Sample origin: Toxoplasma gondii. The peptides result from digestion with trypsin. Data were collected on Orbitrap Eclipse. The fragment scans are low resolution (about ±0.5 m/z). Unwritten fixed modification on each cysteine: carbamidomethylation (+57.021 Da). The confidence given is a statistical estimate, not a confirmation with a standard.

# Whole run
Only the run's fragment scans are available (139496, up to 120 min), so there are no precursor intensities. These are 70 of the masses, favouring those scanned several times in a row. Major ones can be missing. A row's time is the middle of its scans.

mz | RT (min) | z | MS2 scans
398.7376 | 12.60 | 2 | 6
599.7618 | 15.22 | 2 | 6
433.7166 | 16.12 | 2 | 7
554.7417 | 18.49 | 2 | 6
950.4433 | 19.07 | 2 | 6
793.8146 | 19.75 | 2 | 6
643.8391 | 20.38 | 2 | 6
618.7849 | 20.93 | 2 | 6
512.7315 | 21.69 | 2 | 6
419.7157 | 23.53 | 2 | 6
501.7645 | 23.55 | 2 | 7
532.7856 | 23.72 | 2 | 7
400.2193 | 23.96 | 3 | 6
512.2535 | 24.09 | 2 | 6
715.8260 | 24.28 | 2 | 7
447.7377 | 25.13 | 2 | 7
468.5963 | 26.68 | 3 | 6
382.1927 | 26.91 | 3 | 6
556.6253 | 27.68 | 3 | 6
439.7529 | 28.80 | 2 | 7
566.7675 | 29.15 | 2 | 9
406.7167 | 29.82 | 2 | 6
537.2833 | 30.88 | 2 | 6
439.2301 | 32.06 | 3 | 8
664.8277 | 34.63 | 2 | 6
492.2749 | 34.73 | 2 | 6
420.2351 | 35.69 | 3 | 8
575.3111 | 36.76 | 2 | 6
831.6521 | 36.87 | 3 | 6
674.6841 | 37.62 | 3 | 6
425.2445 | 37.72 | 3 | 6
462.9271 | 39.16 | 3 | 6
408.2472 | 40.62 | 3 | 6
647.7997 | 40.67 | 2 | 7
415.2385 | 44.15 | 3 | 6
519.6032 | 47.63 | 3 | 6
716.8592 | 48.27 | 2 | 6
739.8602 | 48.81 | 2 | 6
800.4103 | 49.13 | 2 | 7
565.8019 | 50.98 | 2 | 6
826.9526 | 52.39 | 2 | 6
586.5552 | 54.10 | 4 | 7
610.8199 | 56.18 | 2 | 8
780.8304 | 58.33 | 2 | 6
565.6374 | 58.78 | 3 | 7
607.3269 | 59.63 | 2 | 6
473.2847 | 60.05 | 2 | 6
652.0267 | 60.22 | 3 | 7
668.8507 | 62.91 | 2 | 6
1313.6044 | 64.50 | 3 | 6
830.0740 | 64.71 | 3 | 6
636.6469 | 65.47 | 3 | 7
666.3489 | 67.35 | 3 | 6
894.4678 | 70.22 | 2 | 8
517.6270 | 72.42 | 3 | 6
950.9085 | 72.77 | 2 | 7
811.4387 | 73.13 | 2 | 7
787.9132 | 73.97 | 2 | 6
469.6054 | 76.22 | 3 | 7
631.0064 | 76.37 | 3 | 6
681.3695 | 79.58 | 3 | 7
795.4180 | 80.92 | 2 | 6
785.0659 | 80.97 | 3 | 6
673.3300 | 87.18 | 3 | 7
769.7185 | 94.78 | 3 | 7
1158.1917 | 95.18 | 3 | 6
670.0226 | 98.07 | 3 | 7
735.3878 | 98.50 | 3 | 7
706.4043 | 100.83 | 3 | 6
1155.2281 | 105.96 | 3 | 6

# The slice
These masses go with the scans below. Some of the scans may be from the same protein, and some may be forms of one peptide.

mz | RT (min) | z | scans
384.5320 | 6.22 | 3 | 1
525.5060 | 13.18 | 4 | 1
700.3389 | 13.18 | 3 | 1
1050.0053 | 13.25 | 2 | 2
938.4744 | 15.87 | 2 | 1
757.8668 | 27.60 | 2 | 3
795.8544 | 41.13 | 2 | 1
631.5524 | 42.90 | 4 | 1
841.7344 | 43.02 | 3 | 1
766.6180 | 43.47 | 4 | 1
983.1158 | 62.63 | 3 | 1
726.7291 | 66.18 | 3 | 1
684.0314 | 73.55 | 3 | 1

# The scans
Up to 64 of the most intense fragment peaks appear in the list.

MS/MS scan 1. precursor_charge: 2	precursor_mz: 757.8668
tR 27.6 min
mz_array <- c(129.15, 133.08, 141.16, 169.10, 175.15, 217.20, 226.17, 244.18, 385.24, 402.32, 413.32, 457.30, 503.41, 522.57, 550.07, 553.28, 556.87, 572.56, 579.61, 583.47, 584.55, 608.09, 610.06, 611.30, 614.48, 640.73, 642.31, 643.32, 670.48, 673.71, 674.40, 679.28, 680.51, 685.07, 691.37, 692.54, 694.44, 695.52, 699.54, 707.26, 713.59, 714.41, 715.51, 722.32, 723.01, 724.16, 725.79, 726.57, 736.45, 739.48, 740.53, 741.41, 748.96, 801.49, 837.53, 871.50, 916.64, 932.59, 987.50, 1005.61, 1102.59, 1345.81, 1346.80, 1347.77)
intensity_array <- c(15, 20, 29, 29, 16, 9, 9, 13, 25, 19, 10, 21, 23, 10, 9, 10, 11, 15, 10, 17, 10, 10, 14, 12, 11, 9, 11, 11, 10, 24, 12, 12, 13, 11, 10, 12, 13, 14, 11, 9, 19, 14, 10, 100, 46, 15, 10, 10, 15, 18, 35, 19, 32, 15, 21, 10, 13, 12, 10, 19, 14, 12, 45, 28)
Best hit: none found

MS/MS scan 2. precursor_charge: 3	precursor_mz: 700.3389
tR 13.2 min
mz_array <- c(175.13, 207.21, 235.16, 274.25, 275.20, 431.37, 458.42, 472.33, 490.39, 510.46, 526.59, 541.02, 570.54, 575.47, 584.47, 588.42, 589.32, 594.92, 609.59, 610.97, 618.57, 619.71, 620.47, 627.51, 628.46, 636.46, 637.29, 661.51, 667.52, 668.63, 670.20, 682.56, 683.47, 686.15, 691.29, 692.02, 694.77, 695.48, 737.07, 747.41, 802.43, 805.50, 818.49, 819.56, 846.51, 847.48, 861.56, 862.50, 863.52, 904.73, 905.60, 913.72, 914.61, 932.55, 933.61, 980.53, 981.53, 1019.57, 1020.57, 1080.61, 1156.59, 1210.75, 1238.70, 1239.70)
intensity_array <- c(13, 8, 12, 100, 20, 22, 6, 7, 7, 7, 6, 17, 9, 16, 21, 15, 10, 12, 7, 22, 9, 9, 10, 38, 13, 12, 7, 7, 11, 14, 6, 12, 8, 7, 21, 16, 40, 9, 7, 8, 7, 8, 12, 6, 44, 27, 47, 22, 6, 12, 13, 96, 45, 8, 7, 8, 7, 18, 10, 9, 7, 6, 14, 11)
Best hit: TTDRDGTVPHSAPHHTDVR
Confidence: near certain, 99%
Assignments: [(175.13, "y1"), (274.25, "y2"), (431.37, "y7(2+)"), (490.39, "y4"), (510.46, "y9(2+)"), (541.02, "b10(2+)"), (575.47, "b11-H2O(2+)"), (584.47, "b11(2+)"), (594.92, "y16(3+)"), (610.97, "b12-H2O(2+)"), (618.57, "y11-H2O(2+)"), (627.51, "y5 or y11(2+)"), (694.77, "precursor-H2O(3+)"), (737.07, "b14(2+)"), (747.41, "b7"), (805.50, "b15(2+)"), (818.49, "a8"), (846.51, "b8"), (847.48, "b8+i"), (861.56, "y7"), (862.50, "y7+i"), (904.73, "b17-H2O(2+)"), (913.72, "b17(2+)"), (932.55, "y8"), (1019.57, "y9"), (1020.57, "y9+i"), (1080.61, "b10"), (1156.59, "y10"), (1238.70, "b12"), (1239.70, "b12+i")]

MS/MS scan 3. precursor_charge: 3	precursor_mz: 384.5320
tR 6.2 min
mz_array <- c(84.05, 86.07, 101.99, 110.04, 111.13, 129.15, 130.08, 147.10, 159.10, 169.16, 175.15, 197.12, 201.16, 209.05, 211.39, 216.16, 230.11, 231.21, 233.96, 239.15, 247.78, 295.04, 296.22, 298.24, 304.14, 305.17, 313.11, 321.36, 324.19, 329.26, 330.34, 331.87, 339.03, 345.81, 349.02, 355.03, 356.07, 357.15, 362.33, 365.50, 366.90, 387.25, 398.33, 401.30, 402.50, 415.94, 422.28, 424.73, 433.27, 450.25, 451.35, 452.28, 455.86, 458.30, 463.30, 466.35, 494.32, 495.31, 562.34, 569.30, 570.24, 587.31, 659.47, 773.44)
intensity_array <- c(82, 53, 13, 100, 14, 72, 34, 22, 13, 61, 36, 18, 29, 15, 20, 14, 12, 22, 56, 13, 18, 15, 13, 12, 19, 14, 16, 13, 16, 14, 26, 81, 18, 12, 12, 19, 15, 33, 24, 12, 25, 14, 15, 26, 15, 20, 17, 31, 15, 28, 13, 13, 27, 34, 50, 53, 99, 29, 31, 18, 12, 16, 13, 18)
Best hit: LKHADEGPER
Confidence: near certain, 99%
Assignments: [(86.07, "immonium L/I"), (110.04, "immonium H"), (175.15, "y1"), (304.14, "y2"), (387.25, "y7(2+)"), (401.30, "y3"), (424.73, "b8(2+)"), (433.27, "b4-NH3"), (450.25, "b4"), (455.86, "y8(2+)"), (458.30, "y4"), (587.31, "y5"), (773.44, "y7")]

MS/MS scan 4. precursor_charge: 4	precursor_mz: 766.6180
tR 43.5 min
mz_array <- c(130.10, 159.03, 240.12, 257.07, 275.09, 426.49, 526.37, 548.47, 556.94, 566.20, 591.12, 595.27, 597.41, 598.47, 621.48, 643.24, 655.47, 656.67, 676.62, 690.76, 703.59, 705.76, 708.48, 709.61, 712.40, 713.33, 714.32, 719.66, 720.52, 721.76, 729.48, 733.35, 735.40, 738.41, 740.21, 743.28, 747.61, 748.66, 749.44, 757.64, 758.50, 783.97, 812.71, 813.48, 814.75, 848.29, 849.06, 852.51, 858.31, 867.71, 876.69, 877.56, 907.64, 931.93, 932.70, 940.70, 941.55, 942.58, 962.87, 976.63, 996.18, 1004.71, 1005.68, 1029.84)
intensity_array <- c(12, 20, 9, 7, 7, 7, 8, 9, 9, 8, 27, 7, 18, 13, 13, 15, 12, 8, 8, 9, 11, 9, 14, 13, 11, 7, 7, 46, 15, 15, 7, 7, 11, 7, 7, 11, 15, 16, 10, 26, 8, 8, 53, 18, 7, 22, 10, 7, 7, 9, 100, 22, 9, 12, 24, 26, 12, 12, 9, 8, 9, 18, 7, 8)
Best hit: VGTPAASGAASWGAQGAGEGAEGPTRGDGPPAGAK
Confidence: very likely, 90%
Assignments: [(159.03, "immonium W"), (240.12, "b3-H2O"), (257.07, "y3-H2O"), (275.09, "y3"), (566.20, "b7-H2O"), (597.41, "y7"), (655.47, "y14(2+)"), (712.40, "y8 or b9"), (719.66, "y16(2+)"), (783.97, "y17(2+)"), (812.71, "y18(2+)"), (848.29, "y19(2+)"), (852.51, "b11-H2O"), (876.69, "y20(2+)"), (940.70, "y21(2+)"), (1004.71, "y23(2+)")]

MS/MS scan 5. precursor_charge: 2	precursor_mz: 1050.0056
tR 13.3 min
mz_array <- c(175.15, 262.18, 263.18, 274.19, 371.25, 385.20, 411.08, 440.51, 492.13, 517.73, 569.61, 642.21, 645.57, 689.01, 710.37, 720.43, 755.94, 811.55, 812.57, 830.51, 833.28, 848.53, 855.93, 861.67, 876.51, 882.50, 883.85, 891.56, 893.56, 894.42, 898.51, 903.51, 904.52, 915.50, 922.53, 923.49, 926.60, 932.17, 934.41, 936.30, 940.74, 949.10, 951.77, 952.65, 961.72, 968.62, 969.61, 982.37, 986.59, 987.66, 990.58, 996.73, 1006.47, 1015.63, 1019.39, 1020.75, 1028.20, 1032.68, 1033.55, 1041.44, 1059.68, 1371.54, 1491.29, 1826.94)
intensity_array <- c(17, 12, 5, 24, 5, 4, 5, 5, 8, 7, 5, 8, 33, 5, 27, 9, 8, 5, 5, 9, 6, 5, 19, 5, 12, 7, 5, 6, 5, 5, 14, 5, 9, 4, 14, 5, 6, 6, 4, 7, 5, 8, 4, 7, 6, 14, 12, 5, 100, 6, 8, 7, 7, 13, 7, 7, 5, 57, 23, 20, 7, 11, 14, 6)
The same neutral mass as scan 2, in a different charge state and at about the same time. The peaks in common include scan 2's y2, y7 and y9.
Best hit: TTDRDGTVPHSAPHHTDVR
Confidence: near certain, 99%
Assignments: [(175.15, "y1 or a2"), (274.19, "y2"), (371.25, "y3-H2O"), (755.94, "y14(2+)"), (855.93, "b16(2+)"), (861.67, "y7"), (882.50, "y16-H2O(2+)"), (891.56, "y16(2+)"), (904.52, "b17-H2O(2+)"), (926.60, "b9-NH3"), (949.10, "y17(2+)"), (990.58, "y18-H2O(2+)"), (1019.39, "y9")]

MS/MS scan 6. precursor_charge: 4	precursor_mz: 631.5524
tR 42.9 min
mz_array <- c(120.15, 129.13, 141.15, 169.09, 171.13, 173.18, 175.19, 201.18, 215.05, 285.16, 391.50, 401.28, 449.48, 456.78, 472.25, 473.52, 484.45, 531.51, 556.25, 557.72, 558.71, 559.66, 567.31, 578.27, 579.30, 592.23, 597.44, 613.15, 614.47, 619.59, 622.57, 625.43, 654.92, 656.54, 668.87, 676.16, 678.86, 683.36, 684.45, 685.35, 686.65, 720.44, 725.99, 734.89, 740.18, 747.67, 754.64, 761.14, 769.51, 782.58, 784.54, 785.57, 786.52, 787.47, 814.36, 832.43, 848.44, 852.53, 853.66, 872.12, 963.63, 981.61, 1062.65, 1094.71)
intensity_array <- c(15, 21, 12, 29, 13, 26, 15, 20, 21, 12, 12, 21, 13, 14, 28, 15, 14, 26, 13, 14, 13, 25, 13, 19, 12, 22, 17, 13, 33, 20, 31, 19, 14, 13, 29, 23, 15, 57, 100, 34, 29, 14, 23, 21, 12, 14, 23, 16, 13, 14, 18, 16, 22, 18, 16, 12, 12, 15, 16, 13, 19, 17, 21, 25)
Best hit: REDAPNVDASTPDANWPRPGETK
Confidence: near certain, 99%
Assignments: [(129.13, "a1 or y1-H2O"), (201.18, "b3(2+)"), (285.16, "b5(2+)"), (401.28, "b3"), (449.48, "b8(2+)"), (472.25, "b4"), (531.51, "y5"), (614.47, "y17(3+)"), (683.36, "b6"), (684.45, "y12(2+)"), (720.44, "b14(2+)"), (734.89, "y13(2+)"), (782.58, "b7"), (784.54, "y7")]

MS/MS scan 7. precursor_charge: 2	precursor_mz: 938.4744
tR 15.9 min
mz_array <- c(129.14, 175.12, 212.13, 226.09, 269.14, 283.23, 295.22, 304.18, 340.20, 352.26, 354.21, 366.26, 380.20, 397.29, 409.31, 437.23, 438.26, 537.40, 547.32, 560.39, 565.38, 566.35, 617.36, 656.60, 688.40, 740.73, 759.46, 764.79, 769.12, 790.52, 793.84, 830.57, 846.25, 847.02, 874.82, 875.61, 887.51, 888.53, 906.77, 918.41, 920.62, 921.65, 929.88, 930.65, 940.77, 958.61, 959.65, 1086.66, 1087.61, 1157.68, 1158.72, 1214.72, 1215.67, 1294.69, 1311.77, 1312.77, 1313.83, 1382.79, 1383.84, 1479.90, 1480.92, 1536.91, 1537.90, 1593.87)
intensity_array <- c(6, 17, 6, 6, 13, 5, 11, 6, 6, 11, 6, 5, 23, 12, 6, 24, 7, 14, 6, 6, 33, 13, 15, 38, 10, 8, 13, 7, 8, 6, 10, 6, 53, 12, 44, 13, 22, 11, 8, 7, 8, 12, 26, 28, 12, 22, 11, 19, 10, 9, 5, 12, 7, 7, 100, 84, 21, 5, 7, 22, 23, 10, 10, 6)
Best hit: KGPGGPAPGAQAGAAAGAGQER
Confidence: near certain, 99%
Assignments: [(175.12, "y1"), (283.23, "b3"), (304.18, "y2"), (340.20, "b4"), (380.20, "b5-NH3"), (397.29, "b5"), (537.40, "a7"), (547.32, "b7-H2O"), (560.39, "y5"), (565.38, "b7"), (566.35, "b7+i"), (617.36, "y6"), (656.60, "y15(2+)"), (688.40, "y7"), (740.73, "y17(2+)"), (759.46, "y8"), (769.12, "y18(2+)"), (790.52, "b10"), (830.57, "y9"), (846.25, "y20(2+)"), (874.82, "y21(2+)"), (887.51, "y10"), (888.53, "y10+i"), (918.41, "b11"), (929.88, "precursor-H2O(2+)"), (958.61, "y11"), (959.65, "y11+i"), (1086.66, "y12"), (1087.61, "y12+i"), (1157.68, "y13"), (1158.72, "y13+i"), (1214.72, "y14"), (1215.67, "y14+i"), (1294.69, "y15-NH3"), (1311.77, "y15"), (1312.77, "y15+i"), (1382.79, "y16"), (1479.90, "y17"), (1480.92, "y17+i"), (1536.91, "y18"), (1537.90, "y18+i"), (1593.87, "y19")]

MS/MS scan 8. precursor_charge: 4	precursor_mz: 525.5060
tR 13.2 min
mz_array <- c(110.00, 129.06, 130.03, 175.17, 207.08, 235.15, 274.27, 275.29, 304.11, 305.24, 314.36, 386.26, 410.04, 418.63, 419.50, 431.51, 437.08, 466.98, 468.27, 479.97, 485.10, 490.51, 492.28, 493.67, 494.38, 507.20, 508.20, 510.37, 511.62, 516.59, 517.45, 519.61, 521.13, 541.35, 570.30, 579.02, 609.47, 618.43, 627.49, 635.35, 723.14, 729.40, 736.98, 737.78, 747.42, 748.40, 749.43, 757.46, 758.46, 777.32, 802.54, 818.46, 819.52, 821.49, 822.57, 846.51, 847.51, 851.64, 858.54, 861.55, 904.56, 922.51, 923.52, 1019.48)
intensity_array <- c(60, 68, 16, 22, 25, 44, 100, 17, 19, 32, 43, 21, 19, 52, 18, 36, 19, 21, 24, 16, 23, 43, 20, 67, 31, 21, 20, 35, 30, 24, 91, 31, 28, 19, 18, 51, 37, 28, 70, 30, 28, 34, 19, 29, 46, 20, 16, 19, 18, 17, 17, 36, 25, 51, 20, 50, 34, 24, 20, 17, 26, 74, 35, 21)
The same neutral mass as scan 2, in a different charge state and at about the same time. The peaks in common include scan 2's b14(2+), y1, y2, y4, y7, y7(2+), y9 and y9(2+).
Best hit: TTDRDGTVPHSAPHHTDVR
Confidence: near certain, 99%
Assignments: [(110.00, "immonium H"), (175.17, "y1"), (274.27, "y2"), (314.36, "y5(2+)"), (418.63, "y11(3+)"), (431.51, "y7(2+)"), (466.98, "y8(2+)"), (490.51, "y4"), (510.37, "y9(2+)"), (521.13, "precursor-H2O(4+)"), (579.02, "y10(2+)"), (618.43, "y11-H2O(2+) or a6"), (627.49, "y5 or y11(2+)"), (729.40, "b7-H2O"), (736.98, "b14(2+)"), (747.42, "b7"), (748.40, "b7+i"), (846.51, "b8"), (847.51, "b8+i"), (861.55, "y7"), (904.56, "b17-H2O(2+)"), (1019.48, "y9")]

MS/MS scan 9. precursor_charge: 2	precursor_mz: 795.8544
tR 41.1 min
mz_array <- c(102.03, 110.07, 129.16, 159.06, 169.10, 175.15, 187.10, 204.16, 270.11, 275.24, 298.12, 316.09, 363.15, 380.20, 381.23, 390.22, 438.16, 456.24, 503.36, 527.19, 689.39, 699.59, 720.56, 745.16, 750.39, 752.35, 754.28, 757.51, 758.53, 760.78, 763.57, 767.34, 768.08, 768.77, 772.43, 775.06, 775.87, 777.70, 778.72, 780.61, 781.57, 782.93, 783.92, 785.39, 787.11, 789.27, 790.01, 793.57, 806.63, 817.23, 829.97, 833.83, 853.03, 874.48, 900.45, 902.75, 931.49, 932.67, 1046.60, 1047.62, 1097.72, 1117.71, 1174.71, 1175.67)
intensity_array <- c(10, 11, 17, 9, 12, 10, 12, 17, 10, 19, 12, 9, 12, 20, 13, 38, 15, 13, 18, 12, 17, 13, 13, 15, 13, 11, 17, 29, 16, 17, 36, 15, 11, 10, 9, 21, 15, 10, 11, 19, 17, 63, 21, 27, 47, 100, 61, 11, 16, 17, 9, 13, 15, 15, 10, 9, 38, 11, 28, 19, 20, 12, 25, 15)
Best hit: EGETGADGGQWIDAGK
Confidence: near certain, 99%
Assignments: [(102.03, "a1"), (129.16, "y1-H2O"), (169.10, "b2-H2O"), (187.10, "b2"), (204.16, "y2"), (275.24, "y3"), (298.12, "b3-H2O"), (316.09, "b3"), (390.22, "y4"), (456.24, "b5-H2O"), (503.36, "y5"), (527.19, "b6-H2O"), (689.39, "y6"), (787.11, "precursor-H2O(2+)"), (874.48, "y8"), (931.49, "y9"), (932.67, "y9+i"), (1046.60, "y10"), (1047.62, "y10+i"), (1117.71, "y11"), (1174.71, "y12"), (1175.67, "y12+i")]

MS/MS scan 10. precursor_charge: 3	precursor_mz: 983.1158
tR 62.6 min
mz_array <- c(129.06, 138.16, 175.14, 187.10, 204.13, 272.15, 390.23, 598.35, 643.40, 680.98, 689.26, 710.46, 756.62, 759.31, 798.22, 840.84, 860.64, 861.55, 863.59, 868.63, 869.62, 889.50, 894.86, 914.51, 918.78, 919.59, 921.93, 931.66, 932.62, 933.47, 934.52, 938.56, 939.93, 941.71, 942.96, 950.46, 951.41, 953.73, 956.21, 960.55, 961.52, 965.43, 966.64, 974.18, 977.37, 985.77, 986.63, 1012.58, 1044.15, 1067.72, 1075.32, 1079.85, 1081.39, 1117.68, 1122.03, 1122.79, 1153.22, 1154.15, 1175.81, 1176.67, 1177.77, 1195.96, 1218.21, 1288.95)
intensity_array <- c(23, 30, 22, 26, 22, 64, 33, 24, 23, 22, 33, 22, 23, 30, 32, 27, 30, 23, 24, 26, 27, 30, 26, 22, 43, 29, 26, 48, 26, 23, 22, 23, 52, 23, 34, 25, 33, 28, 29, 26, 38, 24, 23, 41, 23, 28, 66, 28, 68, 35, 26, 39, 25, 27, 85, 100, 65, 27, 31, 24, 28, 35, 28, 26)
Relative to scan 9, this peptide measures about 1356.63 Da heavier. The peaks in common include that scan's y2, y4, y6, y9 and y11.
Best hit: GEGENGVFAPAAEKEGETGADGGQWIDAGK
Confidence: very likely, 90%
Assignments: [(138.16, "y3(2+)"), (204.13, "y2"), (390.23, "y4"), (643.40, "b7"), (689.26, "y6"), (914.51, "y9-NH3"), (931.66, "y9"), (932.62, "y9+i"), (951.41, "b20(2+)"), (977.37, "precursor-H2O(3+)"), (1044.15, "y21(2+)"), (1079.85, "y22(2+)"), (1117.68, "y11"), (1153.22, "y23(2+)")]

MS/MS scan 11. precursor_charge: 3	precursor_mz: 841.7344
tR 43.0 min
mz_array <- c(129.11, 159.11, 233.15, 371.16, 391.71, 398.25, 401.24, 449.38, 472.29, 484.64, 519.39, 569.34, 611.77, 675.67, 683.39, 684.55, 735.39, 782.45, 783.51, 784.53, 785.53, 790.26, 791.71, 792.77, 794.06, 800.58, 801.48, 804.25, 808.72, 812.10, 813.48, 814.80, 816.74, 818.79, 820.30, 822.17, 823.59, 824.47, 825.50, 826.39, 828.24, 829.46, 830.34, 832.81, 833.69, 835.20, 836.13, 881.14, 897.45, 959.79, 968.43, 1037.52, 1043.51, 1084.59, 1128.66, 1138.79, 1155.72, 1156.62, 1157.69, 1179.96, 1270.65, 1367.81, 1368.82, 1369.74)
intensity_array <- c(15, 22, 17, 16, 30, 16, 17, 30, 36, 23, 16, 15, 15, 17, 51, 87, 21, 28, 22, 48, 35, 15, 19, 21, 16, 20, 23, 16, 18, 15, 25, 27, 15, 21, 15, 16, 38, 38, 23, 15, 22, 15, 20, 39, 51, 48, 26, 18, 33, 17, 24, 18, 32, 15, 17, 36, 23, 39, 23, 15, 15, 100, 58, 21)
Same neutral mass as scan 6, at another charge and at about the same time. Shared peaks include scan 6's b3, b4, b6, b7, b8(2+), y7 and y12(2+).
Best hit: REDAPNVDASTPDANWPRPGETK
Confidence: near certain, 99%
Assignments: [(129.11, "a1 or y1-H2O"), (159.11, "immonium W"), (391.71, "b7(2+)"), (401.24, "b3"), (449.38, "b8(2+)"), (472.29, "b4"), (519.39, "y14(3+) or b10-H2O(2+)"), (569.34, "b5"), (683.39, "b6"), (684.55, "y12(2+)"), (782.45, "b7"), (784.53, "y7"), (897.45, "b8"), (968.43, "b9"), (1037.52, "b10-H2O"), (1084.59, "y9"), (1138.79, "b21(2+)"), (1155.72, "y10"), (1156.62, "b11"), (1157.69, "b11+i"), (1270.65, "y11"), (1367.81, "y12"), (1368.82, "y12+i")]

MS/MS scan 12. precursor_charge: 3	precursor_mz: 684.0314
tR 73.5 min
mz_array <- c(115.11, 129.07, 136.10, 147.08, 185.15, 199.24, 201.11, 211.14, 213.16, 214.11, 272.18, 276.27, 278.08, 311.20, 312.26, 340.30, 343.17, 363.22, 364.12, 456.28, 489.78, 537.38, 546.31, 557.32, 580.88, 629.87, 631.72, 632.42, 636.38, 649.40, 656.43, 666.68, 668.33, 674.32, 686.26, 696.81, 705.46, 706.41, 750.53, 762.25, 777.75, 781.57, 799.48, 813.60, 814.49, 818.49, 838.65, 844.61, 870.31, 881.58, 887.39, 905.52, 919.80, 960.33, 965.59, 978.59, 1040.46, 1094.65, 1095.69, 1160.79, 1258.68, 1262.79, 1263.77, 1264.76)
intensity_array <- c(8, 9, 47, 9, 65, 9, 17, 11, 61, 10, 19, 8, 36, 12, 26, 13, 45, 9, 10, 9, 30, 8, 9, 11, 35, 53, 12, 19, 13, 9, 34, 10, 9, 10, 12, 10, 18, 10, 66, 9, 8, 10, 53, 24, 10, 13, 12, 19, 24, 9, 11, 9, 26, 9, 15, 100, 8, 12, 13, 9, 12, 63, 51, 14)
Best hit: LVVLSEM[Oxidation]PAEFSVDELKK
Confidence: near certain, 99%
Assignments: [(147.08, "y1"), (185.15, "a2"), (213.16, "b2"), (312.26, "b3"), (632.42, "y5"), (705.46, "y12(2+)"), (813.60, "y14(2+)"), (818.49, "y7"), (870.31, "y15(2+)"), (919.80, "y16(2+)"), (965.59, "y8"), (1094.65, "y9"), (1262.79, "y11"), (1263.77, "y11+i")]

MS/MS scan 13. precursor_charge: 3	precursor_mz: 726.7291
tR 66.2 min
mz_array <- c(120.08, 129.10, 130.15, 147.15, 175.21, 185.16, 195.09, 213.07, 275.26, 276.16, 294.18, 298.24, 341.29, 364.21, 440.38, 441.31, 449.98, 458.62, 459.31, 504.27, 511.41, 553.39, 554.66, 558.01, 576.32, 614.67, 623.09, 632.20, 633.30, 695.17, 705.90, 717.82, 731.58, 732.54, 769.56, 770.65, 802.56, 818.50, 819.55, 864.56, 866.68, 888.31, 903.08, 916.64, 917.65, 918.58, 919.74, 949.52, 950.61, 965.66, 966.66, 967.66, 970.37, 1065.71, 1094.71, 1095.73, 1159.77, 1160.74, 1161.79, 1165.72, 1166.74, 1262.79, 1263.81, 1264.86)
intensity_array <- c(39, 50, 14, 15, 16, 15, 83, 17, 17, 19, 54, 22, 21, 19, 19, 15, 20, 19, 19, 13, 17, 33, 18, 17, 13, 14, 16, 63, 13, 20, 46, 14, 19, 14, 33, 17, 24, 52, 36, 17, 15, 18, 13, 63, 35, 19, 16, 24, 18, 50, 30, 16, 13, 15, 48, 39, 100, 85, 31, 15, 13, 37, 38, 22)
Relative to scan 12, this peptide measures about 128.09 Da heavier. The peaks in common include scan 12's y1, y7, y8, y9 and y11. Shifted by that mass: that scan's b2 to 341.29 (b3 here), b3 to 440.38 (b4 here).
Best hit: KLVVLSEM[Oxidation]PAEFSVDELKK
Confidence: near certain, 99%
Assignments: [(120.08, "immonium F"), (129.10, "y1-H2O"), (147.15, "y1"), (275.26, "y2"), (341.29, "b3"), (440.38, "b4"), (553.39, "b5"), (623.09, "y11-H2O(2+)"), (632.20, "y11(2+)"), (731.58, "y6"), (769.56, "b7"), (770.65, "b7+i"), (818.50, "y7"), (916.64, "b8"), (917.65, "b8+i"), (965.66, "y8"), (966.66, "y8+i"), (1094.71, "y9"), (1095.73, "y9+i"), (1165.72, "y10"), (1166.74, "y10+i"), (1262.79, "y11")]

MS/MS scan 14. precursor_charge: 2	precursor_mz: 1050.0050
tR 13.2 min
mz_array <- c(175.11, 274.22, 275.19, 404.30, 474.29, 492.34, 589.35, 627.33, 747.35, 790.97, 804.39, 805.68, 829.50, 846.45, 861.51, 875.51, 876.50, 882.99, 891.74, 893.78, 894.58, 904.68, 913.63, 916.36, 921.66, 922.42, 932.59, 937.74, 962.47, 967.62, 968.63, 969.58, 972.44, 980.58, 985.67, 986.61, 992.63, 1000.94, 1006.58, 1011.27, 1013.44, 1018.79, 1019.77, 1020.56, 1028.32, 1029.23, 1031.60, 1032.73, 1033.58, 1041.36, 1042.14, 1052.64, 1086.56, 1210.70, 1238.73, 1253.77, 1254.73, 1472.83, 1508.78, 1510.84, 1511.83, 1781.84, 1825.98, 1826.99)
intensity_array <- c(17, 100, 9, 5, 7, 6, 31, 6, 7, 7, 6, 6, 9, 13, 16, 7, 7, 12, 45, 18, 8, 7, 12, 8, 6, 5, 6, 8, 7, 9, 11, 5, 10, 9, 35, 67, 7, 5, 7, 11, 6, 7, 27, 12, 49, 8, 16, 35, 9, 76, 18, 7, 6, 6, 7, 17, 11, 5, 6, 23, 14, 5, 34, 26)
The same neutral mass as scan 8, at another charge and at about the same time. The peaks in common include that scan's b8, y2, y7 and y9.
Best hit: TTDRDGTVPHSAPHHTDVR
Confidence: near certain, 99%
Assignments: [(175.11, "y1 or a2"), (274.22, "y2"), (474.29, "b4"), (589.35, "b5"), (627.33, "y5"), (829.50, "b8-NH3"), (846.45, "b8"), (861.51, "y7"), (891.74, "y16(2+)"), (913.63, "b17(2+)"), (932.59, "y8"), (1019.77, "y9"), (1041.36, "precursor-H2O(2+)"), (1052.64, "a10"), (1210.70, "a12"), (1238.73, "b12"), (1253.77, "y11"), (1254.73, "y11+i"), (1472.83, "b14"), (1510.84, "y14"), (1511.83, "y14+i"), (1781.84, "y16"), (1825.98, "b17"), (1826.99, "b17+i")]

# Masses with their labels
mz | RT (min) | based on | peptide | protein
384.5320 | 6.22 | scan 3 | LKHADEGPER | Nuclear transport factor 2 (Ntf2) domain-containing protein (A0A7J6K7Z9)
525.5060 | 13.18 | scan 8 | TTDRDGTVPHSAPHHTDVR | Nuclear transport factor 2 (Ntf2) domain-containing protein (A0A7J6K7Z9)
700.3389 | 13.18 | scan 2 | TTDRDGTVPHSAPHHTDVR | Nuclear transport factor 2 (Ntf2) domain-containing protein (A0A7J6K7Z9)
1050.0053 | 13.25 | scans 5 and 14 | TTDRDGTVPHSAPHHTDVR | Nuclear transport factor 2 (Ntf2) domain-containing protein (A0A7J6K7Z9)
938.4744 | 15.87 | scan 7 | KGPGGPAPGAQAGAAAGAGQER | Nuclear transport factor 2 (Ntf2) domain-containing protein (A0A7J6K7Z9)
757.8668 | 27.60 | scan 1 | no label | -
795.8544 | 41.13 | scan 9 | EGETGADGGQWIDAGK | Nuclear transport factor 2 (Ntf2) domain-containing protein (A0A7J6K7Z9)
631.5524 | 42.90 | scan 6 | REDAPNVDASTPDANWPRPGETK | Nuclear transport factor 2 (Ntf2) domain-containing protein (A0A7J6K7Z9)
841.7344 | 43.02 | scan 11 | REDAPNVDASTPDANWPRPGETK | Nuclear transport factor 2 (Ntf2) domain-containing protein (A0A7J6K7Z9)
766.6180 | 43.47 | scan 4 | VGTPAASGAASWGAQGAGEGAEGPTRGDGPPAGAK | Nuclear transport factor 2 (Ntf2) domain-containing protein (A0A7J6K7Z9)
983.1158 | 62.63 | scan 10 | GEGENGVFAPAAEKEGETGADGGQWIDAGK | Nuclear transport factor 2 (Ntf2) domain-containing protein (A0A7J6K7Z9)
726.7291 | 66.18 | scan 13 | KLVVLSEM[Oxidation]PAEFSVDELKK | Nuclear transport factor 2 (Ntf2) domain-containing protein (A0A7J6K7Z9)
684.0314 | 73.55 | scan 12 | LVVLSEM[Oxidation]PAEFSVDELKK | Nuclear transport factor 2 (Ntf2) domain-containing protein (A0A7J6K7Z9)

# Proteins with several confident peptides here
- Scans 2, 3, 4, 5, 6, 7, 8, 9, 10, 11, 12, 13 and 14: 9 peptides of Nuclear transport factor 2 (Ntf2) domain-containing protein (TGRH88_028540, A0A7J6K7Z9). These scans cover residues 237-255, 299-308, 471-493, 563-616, 729-758 and 761-782 of its 811 residues.